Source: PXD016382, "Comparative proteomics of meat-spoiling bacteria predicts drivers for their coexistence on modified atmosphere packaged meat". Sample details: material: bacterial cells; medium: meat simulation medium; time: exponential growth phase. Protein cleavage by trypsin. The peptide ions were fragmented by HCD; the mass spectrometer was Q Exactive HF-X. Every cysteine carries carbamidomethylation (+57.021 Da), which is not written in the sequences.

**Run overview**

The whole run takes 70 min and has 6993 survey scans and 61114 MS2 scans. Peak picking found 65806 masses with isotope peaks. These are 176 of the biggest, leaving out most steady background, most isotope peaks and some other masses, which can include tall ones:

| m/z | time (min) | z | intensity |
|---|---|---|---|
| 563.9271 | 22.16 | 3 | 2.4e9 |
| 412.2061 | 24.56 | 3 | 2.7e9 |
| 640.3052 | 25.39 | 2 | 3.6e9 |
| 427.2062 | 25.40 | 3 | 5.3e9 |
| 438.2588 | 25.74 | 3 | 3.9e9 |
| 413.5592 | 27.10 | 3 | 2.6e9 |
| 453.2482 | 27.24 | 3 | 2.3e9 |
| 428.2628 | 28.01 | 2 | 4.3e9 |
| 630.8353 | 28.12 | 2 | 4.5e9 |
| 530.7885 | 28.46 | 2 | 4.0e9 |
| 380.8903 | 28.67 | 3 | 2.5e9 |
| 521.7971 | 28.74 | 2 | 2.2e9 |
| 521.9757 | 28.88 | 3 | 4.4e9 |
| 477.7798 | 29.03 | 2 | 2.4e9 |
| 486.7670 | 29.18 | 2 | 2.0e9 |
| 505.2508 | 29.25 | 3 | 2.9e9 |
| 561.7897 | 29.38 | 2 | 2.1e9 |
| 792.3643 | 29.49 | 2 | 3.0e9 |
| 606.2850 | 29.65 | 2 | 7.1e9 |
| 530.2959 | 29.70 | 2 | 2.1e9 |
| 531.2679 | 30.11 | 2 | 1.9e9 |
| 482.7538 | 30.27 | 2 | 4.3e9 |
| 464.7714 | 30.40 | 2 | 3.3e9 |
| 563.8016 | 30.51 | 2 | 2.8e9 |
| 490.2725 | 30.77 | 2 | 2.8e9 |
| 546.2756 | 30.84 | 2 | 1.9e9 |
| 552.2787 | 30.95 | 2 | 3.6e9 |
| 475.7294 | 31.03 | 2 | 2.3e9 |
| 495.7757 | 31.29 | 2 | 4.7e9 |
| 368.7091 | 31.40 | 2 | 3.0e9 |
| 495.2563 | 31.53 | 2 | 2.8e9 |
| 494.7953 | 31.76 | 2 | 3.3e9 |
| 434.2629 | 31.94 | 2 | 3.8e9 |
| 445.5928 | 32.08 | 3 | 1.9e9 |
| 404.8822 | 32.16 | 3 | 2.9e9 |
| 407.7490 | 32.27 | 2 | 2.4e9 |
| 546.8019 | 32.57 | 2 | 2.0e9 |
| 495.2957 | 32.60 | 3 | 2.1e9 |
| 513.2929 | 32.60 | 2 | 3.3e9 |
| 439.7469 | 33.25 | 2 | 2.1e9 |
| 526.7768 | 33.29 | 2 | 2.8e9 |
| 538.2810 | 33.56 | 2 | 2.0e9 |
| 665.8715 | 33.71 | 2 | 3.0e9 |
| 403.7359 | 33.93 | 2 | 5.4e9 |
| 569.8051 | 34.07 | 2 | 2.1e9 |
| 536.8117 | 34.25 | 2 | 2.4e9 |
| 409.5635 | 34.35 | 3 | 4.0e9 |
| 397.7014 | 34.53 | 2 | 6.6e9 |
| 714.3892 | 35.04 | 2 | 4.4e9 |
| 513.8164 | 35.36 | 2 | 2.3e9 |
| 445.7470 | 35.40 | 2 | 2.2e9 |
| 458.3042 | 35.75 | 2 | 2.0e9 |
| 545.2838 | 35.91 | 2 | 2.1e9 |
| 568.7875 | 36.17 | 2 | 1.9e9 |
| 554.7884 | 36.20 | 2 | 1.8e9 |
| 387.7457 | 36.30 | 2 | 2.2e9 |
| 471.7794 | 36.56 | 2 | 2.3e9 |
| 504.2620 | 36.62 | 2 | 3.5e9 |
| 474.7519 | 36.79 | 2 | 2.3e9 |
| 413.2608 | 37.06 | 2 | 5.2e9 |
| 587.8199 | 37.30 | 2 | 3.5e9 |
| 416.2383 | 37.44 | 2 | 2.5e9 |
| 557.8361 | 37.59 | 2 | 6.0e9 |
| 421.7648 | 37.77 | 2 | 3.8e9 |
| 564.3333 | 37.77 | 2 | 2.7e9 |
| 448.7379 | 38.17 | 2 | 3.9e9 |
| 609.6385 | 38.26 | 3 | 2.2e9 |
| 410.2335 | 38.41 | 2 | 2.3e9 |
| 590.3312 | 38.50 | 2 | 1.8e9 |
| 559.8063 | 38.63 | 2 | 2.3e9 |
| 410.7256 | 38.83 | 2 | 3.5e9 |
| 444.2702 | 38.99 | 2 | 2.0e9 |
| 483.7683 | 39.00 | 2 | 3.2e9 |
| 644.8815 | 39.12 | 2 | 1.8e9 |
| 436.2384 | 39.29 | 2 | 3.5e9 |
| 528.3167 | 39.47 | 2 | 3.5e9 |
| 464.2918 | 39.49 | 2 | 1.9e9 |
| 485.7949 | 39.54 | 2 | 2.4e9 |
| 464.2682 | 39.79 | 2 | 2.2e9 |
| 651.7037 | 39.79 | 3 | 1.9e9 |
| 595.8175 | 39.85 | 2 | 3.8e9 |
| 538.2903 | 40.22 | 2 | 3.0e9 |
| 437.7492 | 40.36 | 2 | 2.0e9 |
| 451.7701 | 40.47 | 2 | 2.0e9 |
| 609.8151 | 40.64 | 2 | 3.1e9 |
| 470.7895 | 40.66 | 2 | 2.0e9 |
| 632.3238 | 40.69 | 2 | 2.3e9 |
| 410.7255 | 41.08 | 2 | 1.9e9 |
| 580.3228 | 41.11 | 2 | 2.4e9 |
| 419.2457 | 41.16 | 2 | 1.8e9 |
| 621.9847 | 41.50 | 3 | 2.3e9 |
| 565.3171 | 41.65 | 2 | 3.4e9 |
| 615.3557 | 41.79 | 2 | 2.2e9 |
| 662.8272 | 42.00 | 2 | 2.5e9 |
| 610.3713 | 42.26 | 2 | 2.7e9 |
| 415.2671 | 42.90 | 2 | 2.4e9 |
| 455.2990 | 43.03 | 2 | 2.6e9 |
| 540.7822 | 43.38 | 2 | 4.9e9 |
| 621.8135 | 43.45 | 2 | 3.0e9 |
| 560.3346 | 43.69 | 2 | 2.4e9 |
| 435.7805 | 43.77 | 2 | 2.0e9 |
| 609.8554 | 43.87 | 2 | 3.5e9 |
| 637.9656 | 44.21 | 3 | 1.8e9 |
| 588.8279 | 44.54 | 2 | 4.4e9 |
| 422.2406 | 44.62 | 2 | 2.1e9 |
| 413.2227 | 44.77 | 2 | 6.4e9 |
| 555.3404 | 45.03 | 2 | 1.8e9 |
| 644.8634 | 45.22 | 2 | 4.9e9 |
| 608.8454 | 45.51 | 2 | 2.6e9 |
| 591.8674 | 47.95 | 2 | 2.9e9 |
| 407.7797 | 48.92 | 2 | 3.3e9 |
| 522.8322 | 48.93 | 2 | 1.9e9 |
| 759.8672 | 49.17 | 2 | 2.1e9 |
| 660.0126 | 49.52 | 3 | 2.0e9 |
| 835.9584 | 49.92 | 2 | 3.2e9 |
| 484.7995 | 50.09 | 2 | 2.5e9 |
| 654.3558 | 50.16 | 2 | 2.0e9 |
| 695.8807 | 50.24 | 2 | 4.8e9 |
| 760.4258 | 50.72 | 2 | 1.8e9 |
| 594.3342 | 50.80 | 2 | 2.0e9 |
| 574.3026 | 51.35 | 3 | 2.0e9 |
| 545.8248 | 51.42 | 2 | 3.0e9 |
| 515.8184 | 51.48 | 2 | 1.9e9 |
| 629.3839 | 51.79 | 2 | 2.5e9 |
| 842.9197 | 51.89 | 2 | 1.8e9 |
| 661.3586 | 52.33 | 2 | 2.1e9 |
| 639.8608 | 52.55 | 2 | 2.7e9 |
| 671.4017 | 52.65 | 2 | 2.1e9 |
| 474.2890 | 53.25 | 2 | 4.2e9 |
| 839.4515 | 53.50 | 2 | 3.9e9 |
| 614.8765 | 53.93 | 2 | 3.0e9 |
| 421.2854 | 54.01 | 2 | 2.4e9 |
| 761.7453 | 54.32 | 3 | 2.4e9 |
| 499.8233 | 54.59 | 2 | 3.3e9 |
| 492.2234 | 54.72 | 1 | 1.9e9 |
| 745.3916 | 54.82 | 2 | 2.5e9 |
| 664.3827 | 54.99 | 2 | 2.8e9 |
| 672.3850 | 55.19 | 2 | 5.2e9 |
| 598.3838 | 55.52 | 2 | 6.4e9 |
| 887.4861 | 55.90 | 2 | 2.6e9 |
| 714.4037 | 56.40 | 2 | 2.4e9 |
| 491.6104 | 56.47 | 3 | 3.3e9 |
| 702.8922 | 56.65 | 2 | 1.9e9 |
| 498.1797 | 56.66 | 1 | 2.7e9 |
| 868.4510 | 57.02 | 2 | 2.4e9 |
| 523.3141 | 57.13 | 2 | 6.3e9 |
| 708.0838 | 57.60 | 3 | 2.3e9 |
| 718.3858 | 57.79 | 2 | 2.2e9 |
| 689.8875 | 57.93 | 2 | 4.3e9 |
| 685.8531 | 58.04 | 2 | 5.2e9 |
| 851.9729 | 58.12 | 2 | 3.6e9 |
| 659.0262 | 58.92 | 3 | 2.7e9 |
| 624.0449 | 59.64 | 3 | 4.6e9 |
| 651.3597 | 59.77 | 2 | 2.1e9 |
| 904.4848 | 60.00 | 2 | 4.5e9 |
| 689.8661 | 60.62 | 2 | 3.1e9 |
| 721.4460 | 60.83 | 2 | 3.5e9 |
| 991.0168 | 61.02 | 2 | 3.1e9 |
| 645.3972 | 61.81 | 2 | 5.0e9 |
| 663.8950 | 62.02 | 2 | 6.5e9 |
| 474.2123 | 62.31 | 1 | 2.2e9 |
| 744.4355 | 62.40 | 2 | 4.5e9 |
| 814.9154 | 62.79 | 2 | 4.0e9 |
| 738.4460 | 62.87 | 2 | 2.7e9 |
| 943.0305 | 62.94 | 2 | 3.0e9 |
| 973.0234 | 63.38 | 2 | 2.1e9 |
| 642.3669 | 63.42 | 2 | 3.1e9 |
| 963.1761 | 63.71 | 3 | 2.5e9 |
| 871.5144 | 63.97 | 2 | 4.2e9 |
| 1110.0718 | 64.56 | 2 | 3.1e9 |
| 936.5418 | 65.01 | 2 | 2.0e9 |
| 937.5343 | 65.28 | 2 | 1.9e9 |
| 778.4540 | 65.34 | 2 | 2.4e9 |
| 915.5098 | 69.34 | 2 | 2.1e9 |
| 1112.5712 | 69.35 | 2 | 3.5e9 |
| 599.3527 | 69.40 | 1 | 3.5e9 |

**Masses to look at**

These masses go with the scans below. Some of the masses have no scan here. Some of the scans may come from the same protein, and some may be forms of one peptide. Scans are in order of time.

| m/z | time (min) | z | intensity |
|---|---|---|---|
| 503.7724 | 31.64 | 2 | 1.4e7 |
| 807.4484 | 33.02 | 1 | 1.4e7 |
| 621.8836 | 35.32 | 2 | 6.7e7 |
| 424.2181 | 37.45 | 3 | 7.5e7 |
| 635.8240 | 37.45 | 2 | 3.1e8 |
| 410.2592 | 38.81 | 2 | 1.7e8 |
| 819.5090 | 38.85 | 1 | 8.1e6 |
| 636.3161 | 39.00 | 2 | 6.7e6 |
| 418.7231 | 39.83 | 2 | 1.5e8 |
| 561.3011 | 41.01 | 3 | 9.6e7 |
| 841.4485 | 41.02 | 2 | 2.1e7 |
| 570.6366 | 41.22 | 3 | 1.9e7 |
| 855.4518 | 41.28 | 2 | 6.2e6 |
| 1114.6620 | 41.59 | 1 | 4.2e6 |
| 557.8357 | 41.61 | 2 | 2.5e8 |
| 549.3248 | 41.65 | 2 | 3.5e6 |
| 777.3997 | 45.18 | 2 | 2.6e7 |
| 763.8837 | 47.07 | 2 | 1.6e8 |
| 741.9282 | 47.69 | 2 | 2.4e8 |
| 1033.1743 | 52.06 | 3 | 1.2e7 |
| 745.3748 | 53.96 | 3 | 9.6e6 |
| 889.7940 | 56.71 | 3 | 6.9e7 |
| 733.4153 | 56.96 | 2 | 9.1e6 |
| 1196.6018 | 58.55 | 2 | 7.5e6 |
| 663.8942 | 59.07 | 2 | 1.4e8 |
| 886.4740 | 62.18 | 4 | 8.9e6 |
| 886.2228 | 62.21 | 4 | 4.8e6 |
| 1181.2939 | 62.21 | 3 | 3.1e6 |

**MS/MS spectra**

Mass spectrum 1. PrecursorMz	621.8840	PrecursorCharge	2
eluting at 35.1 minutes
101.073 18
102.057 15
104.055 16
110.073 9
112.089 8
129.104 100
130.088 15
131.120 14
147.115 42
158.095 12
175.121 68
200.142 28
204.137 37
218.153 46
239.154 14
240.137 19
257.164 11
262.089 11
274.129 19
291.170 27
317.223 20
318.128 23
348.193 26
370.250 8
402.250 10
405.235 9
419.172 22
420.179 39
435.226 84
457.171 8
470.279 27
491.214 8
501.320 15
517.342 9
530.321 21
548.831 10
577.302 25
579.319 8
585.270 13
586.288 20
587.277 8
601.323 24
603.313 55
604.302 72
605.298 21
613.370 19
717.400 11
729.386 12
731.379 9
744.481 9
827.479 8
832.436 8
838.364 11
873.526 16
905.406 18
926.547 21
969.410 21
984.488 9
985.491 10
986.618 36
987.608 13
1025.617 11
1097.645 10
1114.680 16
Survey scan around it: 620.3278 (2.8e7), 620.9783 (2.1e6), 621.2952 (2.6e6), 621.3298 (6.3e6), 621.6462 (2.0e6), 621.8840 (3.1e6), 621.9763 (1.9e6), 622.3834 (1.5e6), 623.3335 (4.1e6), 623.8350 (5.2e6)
Shortlist:
  KQLENLTVVAK | confident, 99%
From: Lactonase family protein (MX635_10075, A0AAW8RBE3)
Labelled peaks: 129.104 = y1-H2O, 218.153 = y2, 147.115 = y1, 200.142 = y2-H2O, 926.547 = b8, 317.223 = y3, 240.137 = b2-NH3, 613.370 = precursor-NH3^2, 101.073 = imm Q, 873.526 = y8, 130.088 = y1-NH3, 102.057 = imm E, 239.154 = b2-H2O, 1025.617 = b9, 257.164 = b2, 1097.645 = y10-NH3, 548.831 = b10^2, 405.235 = b7-H2O^2, 744.481 = y7, 517.342 = y5, 827.479 = b7, 370.250 = b3

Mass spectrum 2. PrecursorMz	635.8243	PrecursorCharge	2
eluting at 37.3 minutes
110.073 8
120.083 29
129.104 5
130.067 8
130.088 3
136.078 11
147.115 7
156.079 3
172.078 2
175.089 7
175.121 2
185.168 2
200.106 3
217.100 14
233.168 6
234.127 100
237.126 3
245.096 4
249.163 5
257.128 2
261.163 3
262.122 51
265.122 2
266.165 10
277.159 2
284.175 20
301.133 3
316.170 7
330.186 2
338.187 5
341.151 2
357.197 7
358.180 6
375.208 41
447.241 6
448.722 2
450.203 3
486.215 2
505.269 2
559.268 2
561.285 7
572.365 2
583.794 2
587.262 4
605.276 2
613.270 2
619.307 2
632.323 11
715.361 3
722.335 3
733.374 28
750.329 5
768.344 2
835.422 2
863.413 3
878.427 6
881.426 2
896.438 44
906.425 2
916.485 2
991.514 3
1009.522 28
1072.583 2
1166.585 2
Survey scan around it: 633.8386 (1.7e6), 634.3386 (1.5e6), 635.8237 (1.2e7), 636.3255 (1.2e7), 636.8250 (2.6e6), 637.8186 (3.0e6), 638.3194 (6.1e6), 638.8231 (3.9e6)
Shortlist:
  NFLYTANYHK | confident, 99%
From: Lactonase family protein (MX635_10075, A0AAW8RBE3)
Labelled peaks: 234.127 = a2, 262.122 = b2, 896.438 = y7, 375.208 = b3, 120.083 = imm F, 733.374 = y6, 1009.522 = y8, 284.175 = y2, 632.323 = y5, 136.078 = imm Y, 266.165 = y2-H2O, 110.073 = imm H, 561.285 = y4, 357.197 = b3-H2O, 147.115 = y1, 233.168 = internal-FL-CO, 878.427 = y7-H2O, 358.180 = b3-NH3, 447.241 = y3, 249.163 = internal-LY-CO, 129.104 = y1-H2O, 245.096 = b2-NH3, 237.126 = internal-YT-CO, 261.163 = internal-FL, 301.133 = internal-YH, 991.514 = y8-H2O, 130.088 = y1-NH3, 715.361 = y6-H2O, 450.203 = internal-YTAN, 265.122 = internal-YT, 448.722 = y7^2, 277.159 = internal-LY, 505.269 = y8^2, 486.215 = internal-ANYH

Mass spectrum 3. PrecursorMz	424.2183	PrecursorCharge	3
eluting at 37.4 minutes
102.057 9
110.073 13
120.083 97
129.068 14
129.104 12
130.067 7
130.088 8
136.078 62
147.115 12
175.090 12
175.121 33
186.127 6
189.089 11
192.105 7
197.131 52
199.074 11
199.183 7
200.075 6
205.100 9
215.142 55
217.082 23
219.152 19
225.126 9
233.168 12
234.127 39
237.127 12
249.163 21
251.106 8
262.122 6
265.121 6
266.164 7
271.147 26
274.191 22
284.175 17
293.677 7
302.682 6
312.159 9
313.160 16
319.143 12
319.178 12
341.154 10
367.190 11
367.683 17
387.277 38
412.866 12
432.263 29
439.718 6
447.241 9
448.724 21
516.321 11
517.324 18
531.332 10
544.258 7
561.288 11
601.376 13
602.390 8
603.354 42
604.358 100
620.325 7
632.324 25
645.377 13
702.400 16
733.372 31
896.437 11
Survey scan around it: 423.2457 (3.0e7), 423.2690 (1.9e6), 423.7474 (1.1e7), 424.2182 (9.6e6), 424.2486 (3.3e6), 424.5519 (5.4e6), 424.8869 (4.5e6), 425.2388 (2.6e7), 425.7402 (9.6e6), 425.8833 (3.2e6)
Same neutral mass as scan 2, at another charge and at about the same time. Shared peaks include scan 2's y1, y2, y3, y4, y5, y6, y7 and y7^2.
Shortlist:
  NFLYTANYHK | confident, 99%
From: Lactonase family protein (MX635_10075, A0AAW8RBE3)
Labelled peaks: 120.083 = imm F, 136.078 = imm Y, 234.127 = a2, 733.372 = y6, 632.324 = y5, 448.724 = y7^2, 284.175 = y2, 110.073 = imm H, 147.115 = y1, 129.104 = y1-H2O, 896.437 = y7, 367.190 = y6^2, 561.288 = y4, 447.241 = y3, 130.088 = y1-NH3, 266.164 = y2-H2O, 544.258 = y4-NH3, 262.122 = b2, 439.718 = y7-H2O^2

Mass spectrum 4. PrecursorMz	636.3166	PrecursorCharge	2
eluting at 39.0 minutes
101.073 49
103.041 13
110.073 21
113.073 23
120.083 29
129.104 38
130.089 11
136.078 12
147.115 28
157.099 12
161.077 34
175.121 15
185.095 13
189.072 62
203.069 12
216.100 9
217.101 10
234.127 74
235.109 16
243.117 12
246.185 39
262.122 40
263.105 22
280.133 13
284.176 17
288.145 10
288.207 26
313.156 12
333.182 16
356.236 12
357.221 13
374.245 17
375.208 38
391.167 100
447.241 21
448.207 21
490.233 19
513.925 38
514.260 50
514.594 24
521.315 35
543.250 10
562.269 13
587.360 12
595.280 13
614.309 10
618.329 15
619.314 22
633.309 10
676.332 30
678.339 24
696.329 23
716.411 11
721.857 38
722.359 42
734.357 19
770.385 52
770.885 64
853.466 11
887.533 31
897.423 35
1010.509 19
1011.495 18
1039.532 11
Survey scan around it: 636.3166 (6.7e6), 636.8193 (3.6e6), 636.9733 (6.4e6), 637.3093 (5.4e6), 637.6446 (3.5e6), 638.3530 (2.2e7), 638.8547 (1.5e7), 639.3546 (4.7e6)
Against scan 2, the neutral mass is about 0.98 Da heavier. Recurring here: that scan's b2, b3, y1, y2 and y3. Shifted by that mass: that scan's y4 to 562.269, y5 to 633.309, y6 to 734.357, y7 to 897.423, y8 to 1010.509.
Shortlist:
  NFLYTAN(+0.98)YHK | confident, 99%
From: Lactonase family protein (MX635_10075, A0AAW8RBE3)
Labelled peaks: 234.127 = a2, 262.122 = b2, 375.208 = b3, 129.104 = y1-H2O, 897.423 = y7, 120.083 = imm F, 147.115 = y1, 447.241 = y3, 110.073 = imm H, 1010.509 = y8, 734.357 = y6, 284.176 = y2, 562.269 = y4, 136.078 = imm Y, 130.089 = y1-NH3, 633.309 = y5

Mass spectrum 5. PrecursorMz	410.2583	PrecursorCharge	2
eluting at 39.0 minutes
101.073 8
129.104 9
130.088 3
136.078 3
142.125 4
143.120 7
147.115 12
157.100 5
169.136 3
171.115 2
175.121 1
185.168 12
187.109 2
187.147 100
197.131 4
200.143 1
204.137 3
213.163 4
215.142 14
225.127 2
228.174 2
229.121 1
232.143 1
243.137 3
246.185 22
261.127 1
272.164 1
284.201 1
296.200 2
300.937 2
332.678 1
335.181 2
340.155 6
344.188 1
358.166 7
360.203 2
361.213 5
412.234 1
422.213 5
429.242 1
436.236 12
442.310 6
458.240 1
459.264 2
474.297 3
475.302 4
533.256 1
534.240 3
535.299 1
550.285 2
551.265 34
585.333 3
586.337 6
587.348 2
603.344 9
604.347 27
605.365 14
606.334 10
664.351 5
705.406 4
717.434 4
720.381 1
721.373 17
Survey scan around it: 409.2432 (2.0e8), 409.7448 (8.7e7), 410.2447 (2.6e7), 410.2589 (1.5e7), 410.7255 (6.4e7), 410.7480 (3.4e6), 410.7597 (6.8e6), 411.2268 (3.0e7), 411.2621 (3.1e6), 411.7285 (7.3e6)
Shortlist:
  TLYPVVK | fairly confident, 95%
From: Lactonase family protein (MX635_10075, A0AAW8RBE3)
Labelled peaks: 187.147 = a2, 246.185 = y2, 215.142 = b2, 147.115 = y1, 129.104 = y1-H2O, 442.310 = y4, 197.131 = b2-H2O, 130.088 = y1-NH3, 136.078 = imm Y, 228.174 = y2-H2O, 296.200 = internal-PVV, 459.264 = internal-YPVV, 261.127 = internal-YP
Another precursor seems to contribute: TIEIDVK (2+), giving 344.188 = b3, 361.213 = y3, 474.297 = y4, 603.344 = y5

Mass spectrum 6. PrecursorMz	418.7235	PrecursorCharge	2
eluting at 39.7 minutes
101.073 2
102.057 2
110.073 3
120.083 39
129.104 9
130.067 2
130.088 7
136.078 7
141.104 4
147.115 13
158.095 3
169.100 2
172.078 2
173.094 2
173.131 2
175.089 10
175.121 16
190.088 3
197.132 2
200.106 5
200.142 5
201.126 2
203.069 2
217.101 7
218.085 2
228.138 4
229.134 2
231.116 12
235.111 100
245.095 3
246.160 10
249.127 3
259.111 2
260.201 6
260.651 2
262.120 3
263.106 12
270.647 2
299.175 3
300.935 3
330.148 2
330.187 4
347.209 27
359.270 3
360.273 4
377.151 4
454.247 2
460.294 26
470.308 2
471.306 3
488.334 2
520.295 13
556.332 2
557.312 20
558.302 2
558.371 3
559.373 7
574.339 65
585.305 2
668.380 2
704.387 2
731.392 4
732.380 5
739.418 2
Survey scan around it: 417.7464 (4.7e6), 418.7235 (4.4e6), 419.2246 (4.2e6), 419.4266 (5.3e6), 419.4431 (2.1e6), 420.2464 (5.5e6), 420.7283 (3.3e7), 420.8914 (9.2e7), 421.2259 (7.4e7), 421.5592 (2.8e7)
Shortlist:
  DFNLTAR | confident, 99%
From: Lactonase family protein (MX635_10075, A0AAW8RBE3)
Labelled peaks: 235.111 = a2, 574.339 = y5, 120.083 = imm F, 347.209 = y3, 460.294 = y4, 557.312 = y5-NH3, 175.121 = y1, 263.106 = b2, 246.160 = y2, 200.142 = internal-NL-CO, 377.151 = b3, 228.138 = internal-NL, 158.095 = y1-NH3, 245.095 = b2-H2O, 262.120 = internal-FN, 229.134 = y2-NH3, 556.332 = y5-H2O, 173.094 = internal-TA, 704.387 = y6-NH3

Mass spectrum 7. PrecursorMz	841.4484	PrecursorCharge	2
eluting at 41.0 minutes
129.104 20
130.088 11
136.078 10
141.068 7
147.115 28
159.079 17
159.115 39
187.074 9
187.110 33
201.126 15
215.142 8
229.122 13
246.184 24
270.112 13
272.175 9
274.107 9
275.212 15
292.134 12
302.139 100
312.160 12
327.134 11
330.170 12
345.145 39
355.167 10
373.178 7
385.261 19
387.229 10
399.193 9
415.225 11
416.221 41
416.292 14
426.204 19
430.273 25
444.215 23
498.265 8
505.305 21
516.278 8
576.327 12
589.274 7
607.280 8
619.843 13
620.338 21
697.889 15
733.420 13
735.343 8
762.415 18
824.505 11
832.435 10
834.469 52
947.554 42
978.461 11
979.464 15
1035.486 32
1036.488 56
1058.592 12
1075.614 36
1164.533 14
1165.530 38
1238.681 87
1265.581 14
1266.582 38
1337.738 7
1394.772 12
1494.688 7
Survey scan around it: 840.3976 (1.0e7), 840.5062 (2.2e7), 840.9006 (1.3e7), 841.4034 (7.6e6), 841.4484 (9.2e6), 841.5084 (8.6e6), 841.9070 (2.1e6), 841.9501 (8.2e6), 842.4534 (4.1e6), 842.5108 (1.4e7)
Shortlist:
  ASEGVYQITLDTEKK | confident, 99%
From: Lactonase family protein (MX635_10075, A0AAW8RBE3)
Labelled peaks: 1238.681 = y10, 834.469 = y7, 947.554 = y8, 416.221 = a5, 345.145 = b4, 1075.614 = y9, 147.115 = y1, 444.215 = b5, 620.338 = y5, 505.305 = y4, 129.104 = y1-H2O, 426.204 = b5-H2O, 762.415 = y13^2, 159.079 = b2, 201.126 = internal-LD-CO, 697.889 = y12^2, 275.212 = y2, 733.420 = y6, 270.112 = b3-H2O, 619.843 = y10^2, 229.122 = internal-LD, 1058.592 = y9-NH3, 312.160 = internal-TLD-H2O, 330.170 = internal-TLD, 292.134 = internal-YQ, 1394.772 = y12, 327.134 = b4-H2O, 130.088 = y1-NH3, 387.229 = y3-NH3, 832.435 = precursor-H2O^2, 136.078 = imm Y, 274.107 = internal-SEG, 187.074 = internal-EG, 735.343 = b7, 215.142 = internal-IT, 607.280 = b6, 141.068 = b2-H2O, 1337.738 = y11, 373.178 = internal-SEGV, 589.274 = b6-H2O
Another precursor seems to contribute: SVDLTEGGCNACGIVK (2+), giving 187.110 = b2, 246.184 = y2, 302.139 = b3, 415.225 = b4, 416.292 = y4, 516.278 = b5, 576.327 = y5, 978.461 = y9, 1035.486 = y10, 1164.533 = y11, 1265.581 = y12

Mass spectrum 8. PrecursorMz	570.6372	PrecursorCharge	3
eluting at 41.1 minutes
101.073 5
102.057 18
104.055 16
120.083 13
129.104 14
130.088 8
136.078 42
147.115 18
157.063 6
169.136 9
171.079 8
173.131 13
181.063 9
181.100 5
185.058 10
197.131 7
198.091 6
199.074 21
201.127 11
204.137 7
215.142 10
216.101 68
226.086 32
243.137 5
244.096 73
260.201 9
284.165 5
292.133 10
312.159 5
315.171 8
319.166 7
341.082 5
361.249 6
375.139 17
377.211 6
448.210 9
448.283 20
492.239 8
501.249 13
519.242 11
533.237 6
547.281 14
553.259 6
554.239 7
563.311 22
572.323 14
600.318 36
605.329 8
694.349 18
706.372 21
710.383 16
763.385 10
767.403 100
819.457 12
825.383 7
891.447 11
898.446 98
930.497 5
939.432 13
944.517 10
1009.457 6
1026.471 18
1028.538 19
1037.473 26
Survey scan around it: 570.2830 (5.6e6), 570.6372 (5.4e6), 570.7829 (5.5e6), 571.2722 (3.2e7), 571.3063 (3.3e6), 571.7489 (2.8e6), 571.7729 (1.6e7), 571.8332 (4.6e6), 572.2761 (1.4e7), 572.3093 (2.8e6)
Shortlist:
  RASEGVYQITLDTEK | confident, 99%
From: Lactonase family protein (MX635_10075, A0AAW8RBE3)
Labelled peaks: 136.078 = imm Y, 600.318 = b6, 706.372 = y6, 102.057 = imm E, 147.115 = y1, 572.323 = a6, 129.104 = y1-H2O, 547.281 = y9-NH3^2, 501.249 = b5, 819.457 = y7, 891.447 = b8, 763.385 = b7, 130.088 = y1-NH3, 492.239 = y4, 605.329 = y10^2, 377.211 = y3, 101.073 = imm Q, 930.497 = y8-NH3
Another precursor seems to contribute: NEMGFDSTLK (2+), giving 244.096 = b2, 260.201 = y2, 361.249 = y3, 375.139 = b3, 448.283 = y4, 563.311 = y5, 710.383 = y6, 767.403 = y7, 898.446 = y8

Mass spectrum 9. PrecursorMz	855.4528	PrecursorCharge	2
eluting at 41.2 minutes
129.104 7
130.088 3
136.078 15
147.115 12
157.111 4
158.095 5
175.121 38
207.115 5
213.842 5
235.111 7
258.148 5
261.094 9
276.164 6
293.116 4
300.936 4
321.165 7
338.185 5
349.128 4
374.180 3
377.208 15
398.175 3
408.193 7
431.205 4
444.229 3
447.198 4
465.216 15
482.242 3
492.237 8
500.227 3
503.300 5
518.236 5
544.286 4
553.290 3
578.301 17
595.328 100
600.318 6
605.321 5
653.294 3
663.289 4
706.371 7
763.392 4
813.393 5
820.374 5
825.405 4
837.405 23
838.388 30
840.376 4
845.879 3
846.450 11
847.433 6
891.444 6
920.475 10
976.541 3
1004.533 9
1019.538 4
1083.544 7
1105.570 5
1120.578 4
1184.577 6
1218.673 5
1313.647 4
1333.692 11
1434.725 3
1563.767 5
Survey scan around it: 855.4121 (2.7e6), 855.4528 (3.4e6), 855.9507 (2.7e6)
Same neutral mass as scan 8, in a different charge state and at about the same time. Recurring here: scan 8's b6, b8, y1, y3, y4 and y6.
Shortlist:
  RASEGVYQITLDTEK | confident, 99%
From: Lactonase family protein (MX635_10075, A0AAW8RBE3)
Labelled peaks: 136.078 = imm Y, 377.208 = y3, 147.115 = y1, 1333.692 = b12, 846.450 = precursor-H2O^2, 1004.533 = b9, 492.237 = y4, 706.371 = y6, 129.104 = y1-H2O, 891.444 = b8, 600.318 = b6, 1218.673 = b11, 258.148 = y2-H2O, 605.321 = y5, 1105.570 = b10, 544.286 = b10-H2O^2, 130.088 = y1-NH3, 553.290 = b10^2, 444.229 = b4
Another precursor seems to contribute: AYYETYGM(+15.99)NVNITR (2+), giving 175.121 = y1, 235.111 = b2, 398.175 = b3, 503.300 = y4, 920.475 = y8, 1083.544 = y9

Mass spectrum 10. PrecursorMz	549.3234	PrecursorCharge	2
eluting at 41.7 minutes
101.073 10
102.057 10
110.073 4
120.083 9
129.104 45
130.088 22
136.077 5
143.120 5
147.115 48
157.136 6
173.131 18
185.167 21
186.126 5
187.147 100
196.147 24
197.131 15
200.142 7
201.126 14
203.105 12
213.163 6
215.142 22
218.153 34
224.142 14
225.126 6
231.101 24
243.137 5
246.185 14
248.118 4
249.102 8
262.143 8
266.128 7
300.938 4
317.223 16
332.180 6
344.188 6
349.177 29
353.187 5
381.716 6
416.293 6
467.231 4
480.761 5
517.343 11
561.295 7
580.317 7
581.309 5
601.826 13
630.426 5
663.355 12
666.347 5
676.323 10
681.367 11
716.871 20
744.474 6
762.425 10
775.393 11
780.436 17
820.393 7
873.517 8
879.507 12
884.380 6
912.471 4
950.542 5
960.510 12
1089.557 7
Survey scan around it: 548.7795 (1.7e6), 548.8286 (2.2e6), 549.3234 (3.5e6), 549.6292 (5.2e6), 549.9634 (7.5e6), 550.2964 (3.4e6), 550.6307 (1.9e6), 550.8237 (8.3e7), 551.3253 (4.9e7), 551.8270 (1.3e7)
Against scan 1, this peptide measures about 145.12 Da lighter. The peaks in common include scan 1's y1, y2, y3, y5, y7 and y8. Moved by the same mass: that scan's b3 to 225.126 (b2 here).
Shortlist:
  (-17.03)-QLENLTVVAK | confident, 99%
From: Lactonase family protein (MX635_10075, A0AAW8RBE3)
Labelled peaks: 147.115 = y1, 129.104 = y1-H2O, 218.153 = y2, 130.088 = y1-NH3, 317.223 = y3, 197.131 = a2, 201.126 = y2-NH3, 517.343 = y5, 101.073 = imm Q, 102.057 = imm E, 873.517 = y8, 200.142 = y2-H2O, 225.126 = b2, 744.474 = y7, 416.293 = y4, 630.426 = y6
Another precursor seems to contribute: TLTELEGKVDADEVK (3+), giving 215.142 = b2, 246.185 = y2, 561.295 = y5, 676.323 = y6, 775.393 = y7, 960.510 = y9, 1089.557 = y10

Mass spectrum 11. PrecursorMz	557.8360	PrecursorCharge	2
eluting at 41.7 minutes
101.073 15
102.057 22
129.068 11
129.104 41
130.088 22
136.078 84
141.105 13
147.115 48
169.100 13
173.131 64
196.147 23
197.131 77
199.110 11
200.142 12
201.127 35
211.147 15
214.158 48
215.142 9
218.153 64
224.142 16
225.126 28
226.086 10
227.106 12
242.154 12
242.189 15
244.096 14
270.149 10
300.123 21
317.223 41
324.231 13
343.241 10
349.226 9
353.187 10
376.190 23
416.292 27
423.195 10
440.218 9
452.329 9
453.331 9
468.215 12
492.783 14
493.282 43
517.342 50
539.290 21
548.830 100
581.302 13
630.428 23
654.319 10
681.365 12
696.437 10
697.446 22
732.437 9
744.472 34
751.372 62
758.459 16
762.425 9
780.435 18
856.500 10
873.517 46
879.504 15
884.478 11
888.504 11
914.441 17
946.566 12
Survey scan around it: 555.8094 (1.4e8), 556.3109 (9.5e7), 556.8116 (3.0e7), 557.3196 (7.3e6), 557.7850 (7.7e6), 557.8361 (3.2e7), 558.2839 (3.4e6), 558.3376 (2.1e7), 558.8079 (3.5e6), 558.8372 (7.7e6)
Against scan 10, this peptide measures about 17.03 Da heavier. Shared peaks include scan 10's y1, y2, y3, y4, y5, y6, y7 and y8. Shifted by that mass: scan 10's b2 to 242.154.
Shortlist:
  QLENLTVVAK | confident, 99%
From: Lactonase family protein (MX635_10075, A0AAW8RBE3)
Labelled peaks: 548.830 = precursor-H2O^2, 197.131 = internal-LT-H2O, 218.153 = y2, 517.342 = y5, 147.115 = y1, 214.158 = a2, 873.517 = y8, 129.104 = y1-H2O, 317.223 = y3, 201.127 = y2-NH3, 744.472 = y7, 225.126 = b2-NH3, 416.292 = y4, 630.428 = y6, 102.057 = imm E, 130.088 = y1-NH3, 780.435 = b7-H2O, 224.142 = b2-H2O, 101.073 = a1, 879.504 = b8-H2O, 244.096 = internal-EN, 581.302 = b5-NH3, 468.215 = b4-NH3, 242.154 = b2, 200.142 = y2-H2O, 681.365 = b6-H2O, 353.187 = b3-H2O, 226.086 = internal-EN-H2O, 215.142 = internal-LT

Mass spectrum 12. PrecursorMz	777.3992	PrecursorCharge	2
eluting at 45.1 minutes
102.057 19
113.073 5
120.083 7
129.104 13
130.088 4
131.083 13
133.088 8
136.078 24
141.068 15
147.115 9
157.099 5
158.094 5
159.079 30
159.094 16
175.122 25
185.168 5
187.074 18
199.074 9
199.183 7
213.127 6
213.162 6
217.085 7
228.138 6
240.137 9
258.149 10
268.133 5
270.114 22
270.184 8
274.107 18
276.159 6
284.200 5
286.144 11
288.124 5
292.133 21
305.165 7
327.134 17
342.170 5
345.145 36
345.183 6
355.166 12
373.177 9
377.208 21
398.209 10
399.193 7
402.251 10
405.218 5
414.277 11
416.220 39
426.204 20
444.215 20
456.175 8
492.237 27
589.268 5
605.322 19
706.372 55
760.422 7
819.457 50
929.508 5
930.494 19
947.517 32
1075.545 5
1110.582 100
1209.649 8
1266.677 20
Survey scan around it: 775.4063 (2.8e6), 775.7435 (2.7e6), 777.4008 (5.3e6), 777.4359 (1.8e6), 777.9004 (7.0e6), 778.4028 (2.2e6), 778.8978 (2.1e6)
Compared with scan 7, this peptide measures about 128.10 Da lighter. Shared peaks include that scan's b2, b4, b5 and y1. Moved by the same mass: scan 7's y4 to 377.208 (y3 here), y5 to 492.237 (y4 here), y6 to 605.322 (y5 here), y7 to 706.372 (y6 here), y8 to 819.457 (y7 here).
Shortlist:
  ASEGVYQITLDTEK | confident, 99%
From: Lactonase family protein (MX635_10075, A0AAW8RBE3)
Labelled peaks: 1110.582 = y9, 706.372 = y6, 819.457 = y7, 416.220 = a5, 345.145 = b4, 947.517 = y8, 159.079 = b2, 492.237 = y4, 136.078 = imm Y, 270.114 = b3-H2O, 292.133 = internal-YQ, 377.208 = y3, 1266.677 = y11, 426.204 = b5-H2O, 444.215 = b5, 930.494 = y8-NH3, 605.322 = y5, 102.057 = imm E, 274.107 = internal-SEG, 187.074 = internal-EG, 327.134 = b4-H2O, 141.068 = b2-H2O, 129.104 = y1-H2O, 131.083 = a2, 286.144 = internal-EGV, 258.149 = y2-H2O, 147.115 = y1, 199.074 = internal-SE-H2O, 373.177 = internal-SEGV, 1209.649 = y10, 217.085 = internal-SE, 276.159 = y2, 288.124 = b3, 929.508 = y8-H2O, 268.133 = internal-EGV-H2O, 405.218 = internal-YQI, 157.099 = internal-GV, 589.268 = b6-H2O, 130.088 = y1-NH3

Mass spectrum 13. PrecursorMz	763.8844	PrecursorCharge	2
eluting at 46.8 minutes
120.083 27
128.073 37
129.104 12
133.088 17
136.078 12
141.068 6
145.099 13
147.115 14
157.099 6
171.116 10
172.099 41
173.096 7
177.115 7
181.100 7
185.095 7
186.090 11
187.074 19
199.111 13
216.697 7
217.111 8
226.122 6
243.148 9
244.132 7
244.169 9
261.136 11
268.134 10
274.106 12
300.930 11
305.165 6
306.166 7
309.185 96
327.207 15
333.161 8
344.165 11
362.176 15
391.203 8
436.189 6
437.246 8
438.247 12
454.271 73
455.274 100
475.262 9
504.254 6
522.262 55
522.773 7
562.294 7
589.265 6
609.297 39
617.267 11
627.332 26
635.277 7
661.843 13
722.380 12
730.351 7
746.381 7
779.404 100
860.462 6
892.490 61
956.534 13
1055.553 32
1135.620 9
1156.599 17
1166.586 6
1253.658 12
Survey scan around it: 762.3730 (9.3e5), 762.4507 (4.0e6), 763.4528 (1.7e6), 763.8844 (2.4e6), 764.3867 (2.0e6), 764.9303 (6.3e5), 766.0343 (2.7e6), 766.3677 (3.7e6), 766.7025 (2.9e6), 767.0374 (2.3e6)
Shortlist:
  ADSPTYLGLSPDYK | confident, 99%
From: Lactonase family protein (MX635_10075, A0AAW8RBE3)
Labelled peaks: 779.404 = y7, 892.490 = y8, 522.262 = y4, 609.297 = y5, 1055.553 = y9, 627.332 = y11^2, 187.074 = b2, 1156.599 = y10, 362.176 = internal-PTY, 147.115 = y1, 661.843 = y12-H2O^2, 274.106 = b3, 129.104 = y1-H2O, 1253.658 = y11, 136.078 = imm Y, 722.380 = y6, 344.165 = internal-PTY-H2O, 617.267 = b6-H2O, 475.262 = internal-PTYL, 730.351 = b7-H2O, 635.277 = b6, 504.254 = y4-H2O

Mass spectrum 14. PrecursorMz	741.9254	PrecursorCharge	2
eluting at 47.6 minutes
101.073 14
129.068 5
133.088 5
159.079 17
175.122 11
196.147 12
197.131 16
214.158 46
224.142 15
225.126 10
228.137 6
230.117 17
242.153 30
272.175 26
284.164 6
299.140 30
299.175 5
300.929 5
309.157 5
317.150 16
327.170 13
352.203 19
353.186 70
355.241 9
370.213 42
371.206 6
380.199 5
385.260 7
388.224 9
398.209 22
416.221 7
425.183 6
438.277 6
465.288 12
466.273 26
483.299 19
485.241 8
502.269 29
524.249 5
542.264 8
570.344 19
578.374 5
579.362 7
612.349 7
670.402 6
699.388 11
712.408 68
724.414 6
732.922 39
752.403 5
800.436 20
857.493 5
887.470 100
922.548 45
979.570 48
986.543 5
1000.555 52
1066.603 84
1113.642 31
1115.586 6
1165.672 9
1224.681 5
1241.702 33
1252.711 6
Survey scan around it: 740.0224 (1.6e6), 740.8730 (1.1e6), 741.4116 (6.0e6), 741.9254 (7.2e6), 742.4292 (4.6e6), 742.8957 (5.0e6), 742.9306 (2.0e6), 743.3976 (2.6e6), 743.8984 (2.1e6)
Shortlist:
  QIQLISTEGQIPR | confident, 99%
From: Lactonase family protein (MX635_10075, A0AAW8RBE3)
Labelled peaks: 887.470 = y8, 353.186 = b3-NH3, 1000.555 = y9, 214.158 = a2, 370.213 = b3, 732.922 = precursor-H2O^2, 1241.702 = y11, 1113.642 = y10, 242.153 = b2, 466.273 = b4-NH3, 272.175 = y2, 800.436 = y7, 570.344 = y5, 483.299 = b4, 352.203 = b3-H2O, 224.142 = b2-H2O, 101.073 = a1, 465.288 = b4-H2O, 175.122 = y1, 699.388 = y6, 225.126 = b2-NH3, 355.241 = internal-IQL, 385.260 = y3, 579.362 = b5-NH3, 612.349 = y11-H2O^2, 299.175 = internal-GQI, 578.374 = b5-H2O, 1224.681 = y11-NH3
Another precursor seems to contribute: TGASVSGPIPLPTER (2+), giving 159.079 = b2, 230.117 = b3, 317.150 = b4, 416.221 = b5, 502.269 = y4, 712.408 = y6, 922.548 = y8, 979.570 = y9, 1066.603 = y10, 1165.672 = y11, 1252.711 = y12

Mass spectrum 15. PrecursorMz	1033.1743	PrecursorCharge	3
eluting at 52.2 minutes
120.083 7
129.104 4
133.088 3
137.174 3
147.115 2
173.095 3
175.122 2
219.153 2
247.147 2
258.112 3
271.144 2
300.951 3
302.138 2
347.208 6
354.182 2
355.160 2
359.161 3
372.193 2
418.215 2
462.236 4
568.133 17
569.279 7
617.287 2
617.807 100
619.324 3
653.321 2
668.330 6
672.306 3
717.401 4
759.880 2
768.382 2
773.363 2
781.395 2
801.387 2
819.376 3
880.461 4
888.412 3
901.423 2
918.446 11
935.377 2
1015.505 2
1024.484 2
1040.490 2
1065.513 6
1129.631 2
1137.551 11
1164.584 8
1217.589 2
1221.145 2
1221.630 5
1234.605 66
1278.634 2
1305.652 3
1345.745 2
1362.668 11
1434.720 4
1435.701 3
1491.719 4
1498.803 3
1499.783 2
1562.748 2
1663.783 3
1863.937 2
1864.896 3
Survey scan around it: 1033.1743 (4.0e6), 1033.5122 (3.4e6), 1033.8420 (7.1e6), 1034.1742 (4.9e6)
Shortlist:
  KNENGEFVFVNGVTAEGAPPCYVGVDATR | confident, 99%
From: a variant or close relative of Lactonase family protein (MX635_10075, A0AAW8RBE3)
Labelled peaks: 617.807 = y11^2, 1234.605 = y11, 1137.551 = y10, 918.446 = b8, 1362.668 = y13, 1164.584 = b10, 569.279 = y10^2, 120.083 = imm F, 1065.513 = b9, 347.208 = y3, 668.330 = b12^2, 462.236 = y4, 1491.719 = y14, 717.401 = y7, 1434.720 = b13, 880.461 = y8, 258.112 = internal-AEG, 672.306 = b6, 819.376 = b7, 1305.652 = y12, 173.095 = internal-TA, 1663.783 = y16, 359.161 = internal-TAEG, 1863.937 = b18, 302.138 = internal-TAE, 219.153 = internal-FV-CO, 768.382 = b14^2, 901.423 = b8-NH3, 617.287 = internal-PPCYV, 1562.748 = y15, 1040.490 = y9, 653.321 = y12^2, 1278.634 = b11, 175.122 = y1, 247.147 = internal-FV, 271.144 = internal-VNG, 759.880 = b14-NH3^2, 354.182 = b3-H2O, 372.193 = b3, 1217.589 = y11-NH3, 418.215 = internal-FVNG, 773.363 = y15-NH3^2

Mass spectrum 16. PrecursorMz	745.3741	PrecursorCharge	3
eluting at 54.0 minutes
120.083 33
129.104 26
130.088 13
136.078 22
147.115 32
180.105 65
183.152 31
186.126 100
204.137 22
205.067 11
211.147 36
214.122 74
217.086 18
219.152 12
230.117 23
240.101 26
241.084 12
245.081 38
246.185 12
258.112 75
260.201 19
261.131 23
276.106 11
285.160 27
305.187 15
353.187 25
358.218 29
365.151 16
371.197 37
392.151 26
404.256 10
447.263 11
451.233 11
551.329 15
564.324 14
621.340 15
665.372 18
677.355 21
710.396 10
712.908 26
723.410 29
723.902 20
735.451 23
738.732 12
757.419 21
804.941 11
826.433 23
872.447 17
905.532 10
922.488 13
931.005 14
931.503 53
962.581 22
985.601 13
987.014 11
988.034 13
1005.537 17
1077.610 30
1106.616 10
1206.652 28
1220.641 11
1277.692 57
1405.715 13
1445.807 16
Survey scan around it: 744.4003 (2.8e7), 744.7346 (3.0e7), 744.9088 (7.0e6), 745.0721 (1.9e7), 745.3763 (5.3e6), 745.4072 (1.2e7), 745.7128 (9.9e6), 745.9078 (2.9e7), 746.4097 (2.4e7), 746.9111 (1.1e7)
Shortlist:
  DEFVVVGHQESDNLTLFER | fairly confident, 90%
From: Lactonase family protein (MX635_10075, A0AAW8RBE3)
Labelled peaks: 245.081 = b2, 120.083 = imm F, 392.151 = b3, 665.372 = y5, 217.086 = a2, 872.447 = y15^2, 564.324 = y4, 451.233 = y3, 987.014 = y17-NH3^2
Another precursor seems to contribute: NVAEDGGIALFVGTK (2+), giving 147.115 = y1, 214.122 = b2, 285.160 = b3, 305.187 = y3, 404.256 = y4, 551.329 = y5, 735.451 = y7, 962.581 = y10, 1077.610 = y11, 1206.652 = y12, 1277.692 = y13

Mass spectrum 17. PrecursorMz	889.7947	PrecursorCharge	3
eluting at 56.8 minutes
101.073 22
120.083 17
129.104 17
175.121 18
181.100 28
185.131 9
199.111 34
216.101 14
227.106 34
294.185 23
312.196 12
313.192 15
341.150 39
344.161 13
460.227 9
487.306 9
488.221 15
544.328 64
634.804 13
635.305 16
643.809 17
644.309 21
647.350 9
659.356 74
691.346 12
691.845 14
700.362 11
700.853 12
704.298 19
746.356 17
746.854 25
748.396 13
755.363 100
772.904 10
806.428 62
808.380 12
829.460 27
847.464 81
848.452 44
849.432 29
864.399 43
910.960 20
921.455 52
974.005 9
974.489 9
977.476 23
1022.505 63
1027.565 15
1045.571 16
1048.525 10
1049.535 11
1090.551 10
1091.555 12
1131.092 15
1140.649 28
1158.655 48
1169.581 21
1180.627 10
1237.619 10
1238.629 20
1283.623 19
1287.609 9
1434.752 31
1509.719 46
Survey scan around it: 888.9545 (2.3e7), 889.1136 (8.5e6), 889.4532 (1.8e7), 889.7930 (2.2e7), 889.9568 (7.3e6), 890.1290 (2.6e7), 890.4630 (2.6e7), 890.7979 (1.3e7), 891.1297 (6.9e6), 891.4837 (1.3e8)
Shortlist:
  FKELETVPTIPENFTDFN(+0.98)GGAAIR | confident, 99%
From: Lactonase family protein (MX635_10075, A0AAW8RBE3)
Labelled peaks: 755.363 = y14^2, 847.464 = b7, 659.356 = y7, 544.328 = y6, 1022.505 = y10, 806.428 = y8, 921.455 = y9, 1158.655 = b10, 1509.719 = y14, 341.150 = internal-PEN, 199.111 = internal-PT, 227.106 = internal-PE, 181.100 = internal-PT-H2O, 1140.649 = b10-H2O, 829.460 = b7-H2O, 746.854 = y14-NH3^2, 294.185 = internal-PTI-H2O, 1169.581 = y11, 910.960 = y17^2, 1283.623 = y12, 704.298 = internal-PENFTD, 175.121 = y1, 120.083 = imm F, 746.356 = y14-H2O^2, 1045.571 = b9, 488.221 = internal-PENF, 313.192 = internal-GAAI, 1027.565 = b9-H2O, 748.396 = b6, 312.196 = internal-PTI, 647.350 = b5, 487.306 = y5, 185.131 = internal-AI

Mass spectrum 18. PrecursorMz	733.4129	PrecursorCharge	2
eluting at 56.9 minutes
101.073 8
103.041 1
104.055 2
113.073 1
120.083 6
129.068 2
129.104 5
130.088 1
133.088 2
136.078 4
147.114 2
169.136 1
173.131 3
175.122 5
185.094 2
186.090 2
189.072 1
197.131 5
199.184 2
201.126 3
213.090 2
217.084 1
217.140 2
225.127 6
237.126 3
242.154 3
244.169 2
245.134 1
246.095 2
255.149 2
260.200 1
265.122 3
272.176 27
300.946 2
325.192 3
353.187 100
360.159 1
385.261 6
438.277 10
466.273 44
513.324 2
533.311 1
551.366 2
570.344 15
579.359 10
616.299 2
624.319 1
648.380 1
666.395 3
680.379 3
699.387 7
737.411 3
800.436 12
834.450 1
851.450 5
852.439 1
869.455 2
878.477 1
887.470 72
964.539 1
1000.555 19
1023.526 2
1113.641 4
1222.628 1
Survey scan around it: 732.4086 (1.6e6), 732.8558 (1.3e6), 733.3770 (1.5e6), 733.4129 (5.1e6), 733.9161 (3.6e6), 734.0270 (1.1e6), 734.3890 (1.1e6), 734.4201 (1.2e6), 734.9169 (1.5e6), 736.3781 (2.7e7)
Relative to scan 14, the neutral mass is about 17.02 Da lighter. The peaks in common include that scan's y2, y3, y5, y6, y7, y8, y9 and y10. Moved by the same mass: that scan's b2 to 225.127, b3 to 353.187, b4 to 466.273.
Shortlist:
  (-17.03)-QIQLISTEGQIPR | confident, 99%
From: Lactonase family protein (MX635_10075, A0AAW8RBE3)
Labelled peaks: 353.187 = b3, 887.470 = y8, 466.273 = b4, 272.176 = y2, 1000.555 = y9, 570.344 = y5, 800.436 = y7, 438.277 = a4, 579.359 = b5, 101.073 = imm Q, 699.387 = y6, 385.261 = y3, 225.127 = b2, 197.131 = a2, 175.122 = y1, 1113.641 = y10, 173.131 = internal-IS-CO, 325.192 = a3, 242.154 = internal-IQ, 666.395 = b6, 201.126 = internal-IS, 869.455 = y8-H2O, 186.090 = internal-GQ, 255.149 = y2-NH3, 551.366 = a5, 513.324 = y4, 648.380 = b6-H2O, 878.477 = b8-H2O

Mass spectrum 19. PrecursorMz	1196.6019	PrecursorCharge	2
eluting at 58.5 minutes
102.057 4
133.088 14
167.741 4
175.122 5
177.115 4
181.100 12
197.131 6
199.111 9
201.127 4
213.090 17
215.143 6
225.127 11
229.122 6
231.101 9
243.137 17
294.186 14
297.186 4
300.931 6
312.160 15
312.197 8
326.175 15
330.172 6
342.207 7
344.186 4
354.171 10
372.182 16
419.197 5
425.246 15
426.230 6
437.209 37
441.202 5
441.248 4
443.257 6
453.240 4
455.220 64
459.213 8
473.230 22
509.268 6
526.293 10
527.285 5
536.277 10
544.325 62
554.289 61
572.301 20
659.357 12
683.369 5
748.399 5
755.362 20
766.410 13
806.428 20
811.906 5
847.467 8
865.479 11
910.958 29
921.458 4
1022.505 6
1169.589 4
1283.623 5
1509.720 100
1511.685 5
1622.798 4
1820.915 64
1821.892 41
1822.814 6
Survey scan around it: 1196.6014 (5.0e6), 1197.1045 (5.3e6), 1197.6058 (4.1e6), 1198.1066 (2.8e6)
Compared with scan 17, this peptide measures about 275.17 Da lighter. Recurring here: that scan's y7, y8, y9, y10, y12, y14, y14^2 and y17^2. Moved by the same mass: that scan's b5 to 372.182 (b3 here), b6 to 473.230 (b4 here), b7 to 572.301 (b5 here).
Shortlist:
  ELETVPTIPENFTDFN(+0.98)GGAAIR | confident, 99%
From: Lactonase family protein (MX635_10075, A0AAW8RBE3)
Labelled peaks: 1509.720 = y14, 455.220 = b4-H2O, 1820.915 = y17, 544.325 = y6, 554.289 = b5-H2O, 910.958 = y17^2, 473.230 = b4, 806.428 = y8, 755.362 = y14^2, 572.301 = b5, 243.137 = b2, 213.090 = internal-ET-H2O, 372.182 = b3, 312.160 = internal-ETV-H2O, 294.186 = internal-PTI-H2O, 659.357 = y7, 181.100 = internal-PT-H2O, 865.479 = b8-H2O, 225.127 = b2-H2O, 354.171 = b3-H2O, 231.101 = internal-ET, 199.111 = internal-PT, 312.197 = internal-PTI, 215.143 = a2, 330.172 = internal-ETV, 1022.505 = y10, 197.131 = internal-VP, 443.257 = internal-LETV, 811.906 = y15^2, 175.122 = y1, 1283.623 = y12, 1622.798 = y15, 344.186 = a3, 921.458 = y9, 201.127 = internal-TV, 102.057 = a1

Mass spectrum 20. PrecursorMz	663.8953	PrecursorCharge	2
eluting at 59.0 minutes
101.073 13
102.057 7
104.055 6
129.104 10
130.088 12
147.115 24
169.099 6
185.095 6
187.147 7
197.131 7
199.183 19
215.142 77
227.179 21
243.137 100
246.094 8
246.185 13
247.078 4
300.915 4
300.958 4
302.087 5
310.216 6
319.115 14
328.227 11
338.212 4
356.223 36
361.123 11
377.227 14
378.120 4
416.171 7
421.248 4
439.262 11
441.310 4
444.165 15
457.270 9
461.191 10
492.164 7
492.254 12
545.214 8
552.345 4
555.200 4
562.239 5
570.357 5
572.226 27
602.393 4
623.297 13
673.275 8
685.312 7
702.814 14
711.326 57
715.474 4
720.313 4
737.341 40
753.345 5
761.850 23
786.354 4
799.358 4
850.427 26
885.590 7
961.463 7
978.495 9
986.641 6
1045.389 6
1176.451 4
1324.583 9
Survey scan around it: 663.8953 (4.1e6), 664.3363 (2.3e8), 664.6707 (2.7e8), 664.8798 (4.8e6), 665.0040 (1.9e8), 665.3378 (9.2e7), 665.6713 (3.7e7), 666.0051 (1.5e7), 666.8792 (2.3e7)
Shortlist:
  DPQTGLLTLLQK | fairly confident, 90%
From: a variant or close relative of Lactonase family protein (MX635_10075, A0AAW8RBE3)
Labelled peaks: 147.115 = y1, 101.073 = imm Q, 130.088 = y1-NH3, 129.104 = y1-H2O, 885.590 = y8, 986.641 = y9, 185.095 = a2, 602.393 = y5, 715.474 = y6

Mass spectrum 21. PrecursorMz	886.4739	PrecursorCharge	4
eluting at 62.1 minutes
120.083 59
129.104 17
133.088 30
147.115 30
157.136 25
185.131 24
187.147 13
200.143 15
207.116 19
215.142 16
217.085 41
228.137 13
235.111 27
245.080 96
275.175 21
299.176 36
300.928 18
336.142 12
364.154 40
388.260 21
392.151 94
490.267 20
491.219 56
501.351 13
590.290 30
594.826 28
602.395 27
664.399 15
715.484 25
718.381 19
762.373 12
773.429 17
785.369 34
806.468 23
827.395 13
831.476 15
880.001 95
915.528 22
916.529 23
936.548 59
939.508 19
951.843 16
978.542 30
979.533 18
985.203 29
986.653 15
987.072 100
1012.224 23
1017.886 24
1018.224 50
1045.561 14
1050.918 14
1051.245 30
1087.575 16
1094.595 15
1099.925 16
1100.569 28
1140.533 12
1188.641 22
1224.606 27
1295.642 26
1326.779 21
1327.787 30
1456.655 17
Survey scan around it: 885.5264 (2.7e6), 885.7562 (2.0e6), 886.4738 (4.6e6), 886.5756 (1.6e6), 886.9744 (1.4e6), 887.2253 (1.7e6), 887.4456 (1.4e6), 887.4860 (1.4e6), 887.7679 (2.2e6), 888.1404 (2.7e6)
Shortlist:
  DEFVVVGHQESDNLTLFERDPQTGLLTLLQK picked at isotope +1 | confident, 99%
From: a variant or close relative of Lactonase family protein (MX635_10075, A0AAW8RBE3)
Labelled peaks: 987.072 = y17^2, 245.080 = b2, 880.001 = y15^2, 392.151 = b3, 936.548 = y16^2, 120.083 = imm F, 491.219 = b4, 1018.224 = y27^3 13C, 217.085 = a2, 364.154 = a3, 785.369 = b14^2, 590.290 = b5, 147.115 = y1, 1327.787 = y12 13C, 1051.245 = y28^3 13C, 602.395 = y5, 715.484 = y6, 1017.886 = y27^3, 806.468 = y14^2, 1326.779 = y12, 388.260 = y3, 275.175 = y2, 1456.655 = b13, 129.104 = y1-H2O, 1099.925 = y29^3, 951.843 = y25^3, 215.142 = internal-LT, 200.143 = internal-NL-CO, 1050.918 = y28^3, 501.351 = y4, 228.137 = internal-NL, 187.147 = internal-LT-CO

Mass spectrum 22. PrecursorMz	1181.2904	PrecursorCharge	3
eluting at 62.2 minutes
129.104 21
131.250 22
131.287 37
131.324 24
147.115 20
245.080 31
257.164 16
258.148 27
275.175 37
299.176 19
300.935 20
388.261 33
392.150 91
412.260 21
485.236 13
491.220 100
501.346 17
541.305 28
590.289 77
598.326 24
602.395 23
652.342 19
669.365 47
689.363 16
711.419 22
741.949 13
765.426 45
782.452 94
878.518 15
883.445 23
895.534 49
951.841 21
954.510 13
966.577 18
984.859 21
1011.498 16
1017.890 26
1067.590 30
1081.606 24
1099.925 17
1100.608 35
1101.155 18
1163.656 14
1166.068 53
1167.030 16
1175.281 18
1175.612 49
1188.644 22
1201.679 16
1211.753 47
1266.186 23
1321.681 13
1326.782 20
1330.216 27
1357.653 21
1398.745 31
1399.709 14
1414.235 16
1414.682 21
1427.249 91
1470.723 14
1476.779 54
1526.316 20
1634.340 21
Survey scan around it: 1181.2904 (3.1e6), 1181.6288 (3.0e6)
Against scan 16, this peptide measures about 1307.75 Da heavier. Recurring here: that scan's b2 and b3. Shifted by that mass, divided by the ion's charge: scan 16's y15^2 to 1526.316 (y27^2 here).
Shortlist:
  DEFVVVGHQESDNLTLFERDPQTGLLTLLQK | confident, 99%
From: a variant or close relative of Lactonase family protein (MX635_10075, A0AAW8RBE3)
Labelled peaks: 491.220 = b4, 1427.249 = y25^2, 392.150 = b3, 590.289 = b5, 1476.779 = y26^2, 1166.068 = b20^2, 1175.612 = precursor-NH3^3, 1211.753 = y11, 275.175 = y2, 388.261 = y3, 245.080 = b2, 1398.745 = y24^2, 258.148 = y2-NH3, 1330.216 = y23^2, 883.445 = b8, 1266.186 = y22^2, 602.395 = y5, 1357.653 = b24^2, 1634.340 = b29^2, 129.104 = y1-H2O, 1326.782 = y12, 1526.316 = y27^2, 147.115 = y1, 1175.281 = precursor-H2O^3, 501.346 = y4, 257.164 = y2-H2O, 1011.498 = b9, 1201.679 = y21^2, 689.363 = b6, 1470.723 = b26^2, 741.949 = y13^2

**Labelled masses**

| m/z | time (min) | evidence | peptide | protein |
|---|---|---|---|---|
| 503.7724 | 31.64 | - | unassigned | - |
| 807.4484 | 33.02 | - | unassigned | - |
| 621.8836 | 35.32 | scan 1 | KQLENLTVVAK | Lactonase family protein (A0AAW8RBE3) |
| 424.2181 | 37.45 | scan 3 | NFLYTANYHK | Lactonase family protein (A0AAW8RBE3) |
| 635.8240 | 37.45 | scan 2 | NFLYTANYHK | Lactonase family protein (A0AAW8RBE3) |
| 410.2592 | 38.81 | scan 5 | TLYPVVK | Lactonase family protein (A0AAW8RBE3) |
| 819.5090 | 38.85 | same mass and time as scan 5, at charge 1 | TLYPVVK | Lactonase family protein (A0AAW8RBE3) |
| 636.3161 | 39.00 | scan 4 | NFLYTAN(+0.98)YHK | Lactonase family protein (A0AAW8RBE3) |
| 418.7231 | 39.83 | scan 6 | DFNLTAR | Lactonase family protein (A0AAW8RBE3) |
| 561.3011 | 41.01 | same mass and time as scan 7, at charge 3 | ASEGVYQITLDTEKK | Lactonase family protein (A0AAW8RBE3) |
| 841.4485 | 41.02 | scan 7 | ASEGVYQITLDTEKK | Lactonase family protein (A0AAW8RBE3) |
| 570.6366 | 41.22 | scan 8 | RASEGVYQITLDTEK | Lactonase family protein (A0AAW8RBE3) |
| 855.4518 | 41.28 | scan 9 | RASEGVYQITLDTEK | Lactonase family protein (A0AAW8RBE3) |
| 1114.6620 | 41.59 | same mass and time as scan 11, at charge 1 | QLENLTVVAK | Lactonase family protein (A0AAW8RBE3) |
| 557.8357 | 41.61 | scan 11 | QLENLTVVAK | Lactonase family protein (A0AAW8RBE3) |
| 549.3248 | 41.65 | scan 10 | (-17.03)-QLENLTVVAK | Lactonase family protein (A0AAW8RBE3) |
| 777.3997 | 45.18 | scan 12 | ASEGVYQITLDTEK | Lactonase family protein (A0AAW8RBE3) |
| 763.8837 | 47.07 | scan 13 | ADSPTYLGLSPDYK | Lactonase family protein (A0AAW8RBE3) |
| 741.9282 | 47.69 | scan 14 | QIQLISTEGQIPR | Lactonase family protein (A0AAW8RBE3) |
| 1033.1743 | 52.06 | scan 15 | KNENGEFVFVNGVTAEGAPPCYVGVDATR | a variant or close relative of Lactonase family protein (A0AAW8RBE3) |
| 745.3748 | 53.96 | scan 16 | DEFVVVGHQESDNLTLFER | Lactonase family protein (A0AAW8RBE3) |
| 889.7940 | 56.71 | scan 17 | FKELETVPTIPENFTDFN(+0.98)GGAAIR | Lactonase family protein (A0AAW8RBE3) |
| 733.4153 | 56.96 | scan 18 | (-17.03)-QIQLISTEGQIPR | Lactonase family protein (A0AAW8RBE3) |
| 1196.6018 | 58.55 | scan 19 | ELETVPTIPENFTDFN(+0.98)GGAAIR | Lactonase family protein (A0AAW8RBE3) |
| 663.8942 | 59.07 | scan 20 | DPQTGLLTLLQK | a variant or close relative of Lactonase family protein (A0AAW8RBE3) |
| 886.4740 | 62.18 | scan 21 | DEFVVVGHQESDNLTLFERDPQTGLLTLLQK picked at isotope +1 | a variant or close relative of Lactonase family protein (A0AAW8RBE3) |
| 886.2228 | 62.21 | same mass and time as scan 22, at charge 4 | DEFVVVGHQESDNLTLFERDPQTGLLTLLQK | a variant or close relative of Lactonase family protein (A0AAW8RBE3) |
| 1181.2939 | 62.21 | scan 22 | DEFVVVGHQESDNLTLFERDPQTGLLTLLQK | a variant or close relative of Lactonase family protein (A0AAW8RBE3) |

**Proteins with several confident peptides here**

- Scans 1, 2, 3, 4, 5, 6, 7, 8, 9, 10, 11, 12, 13, 14, 15, 16, 17, 18, 19, 20, 21 and 22: 16 peptides of Lactonase family protein (MX635_10075, A0AAW8RBE3) or of its close relatives.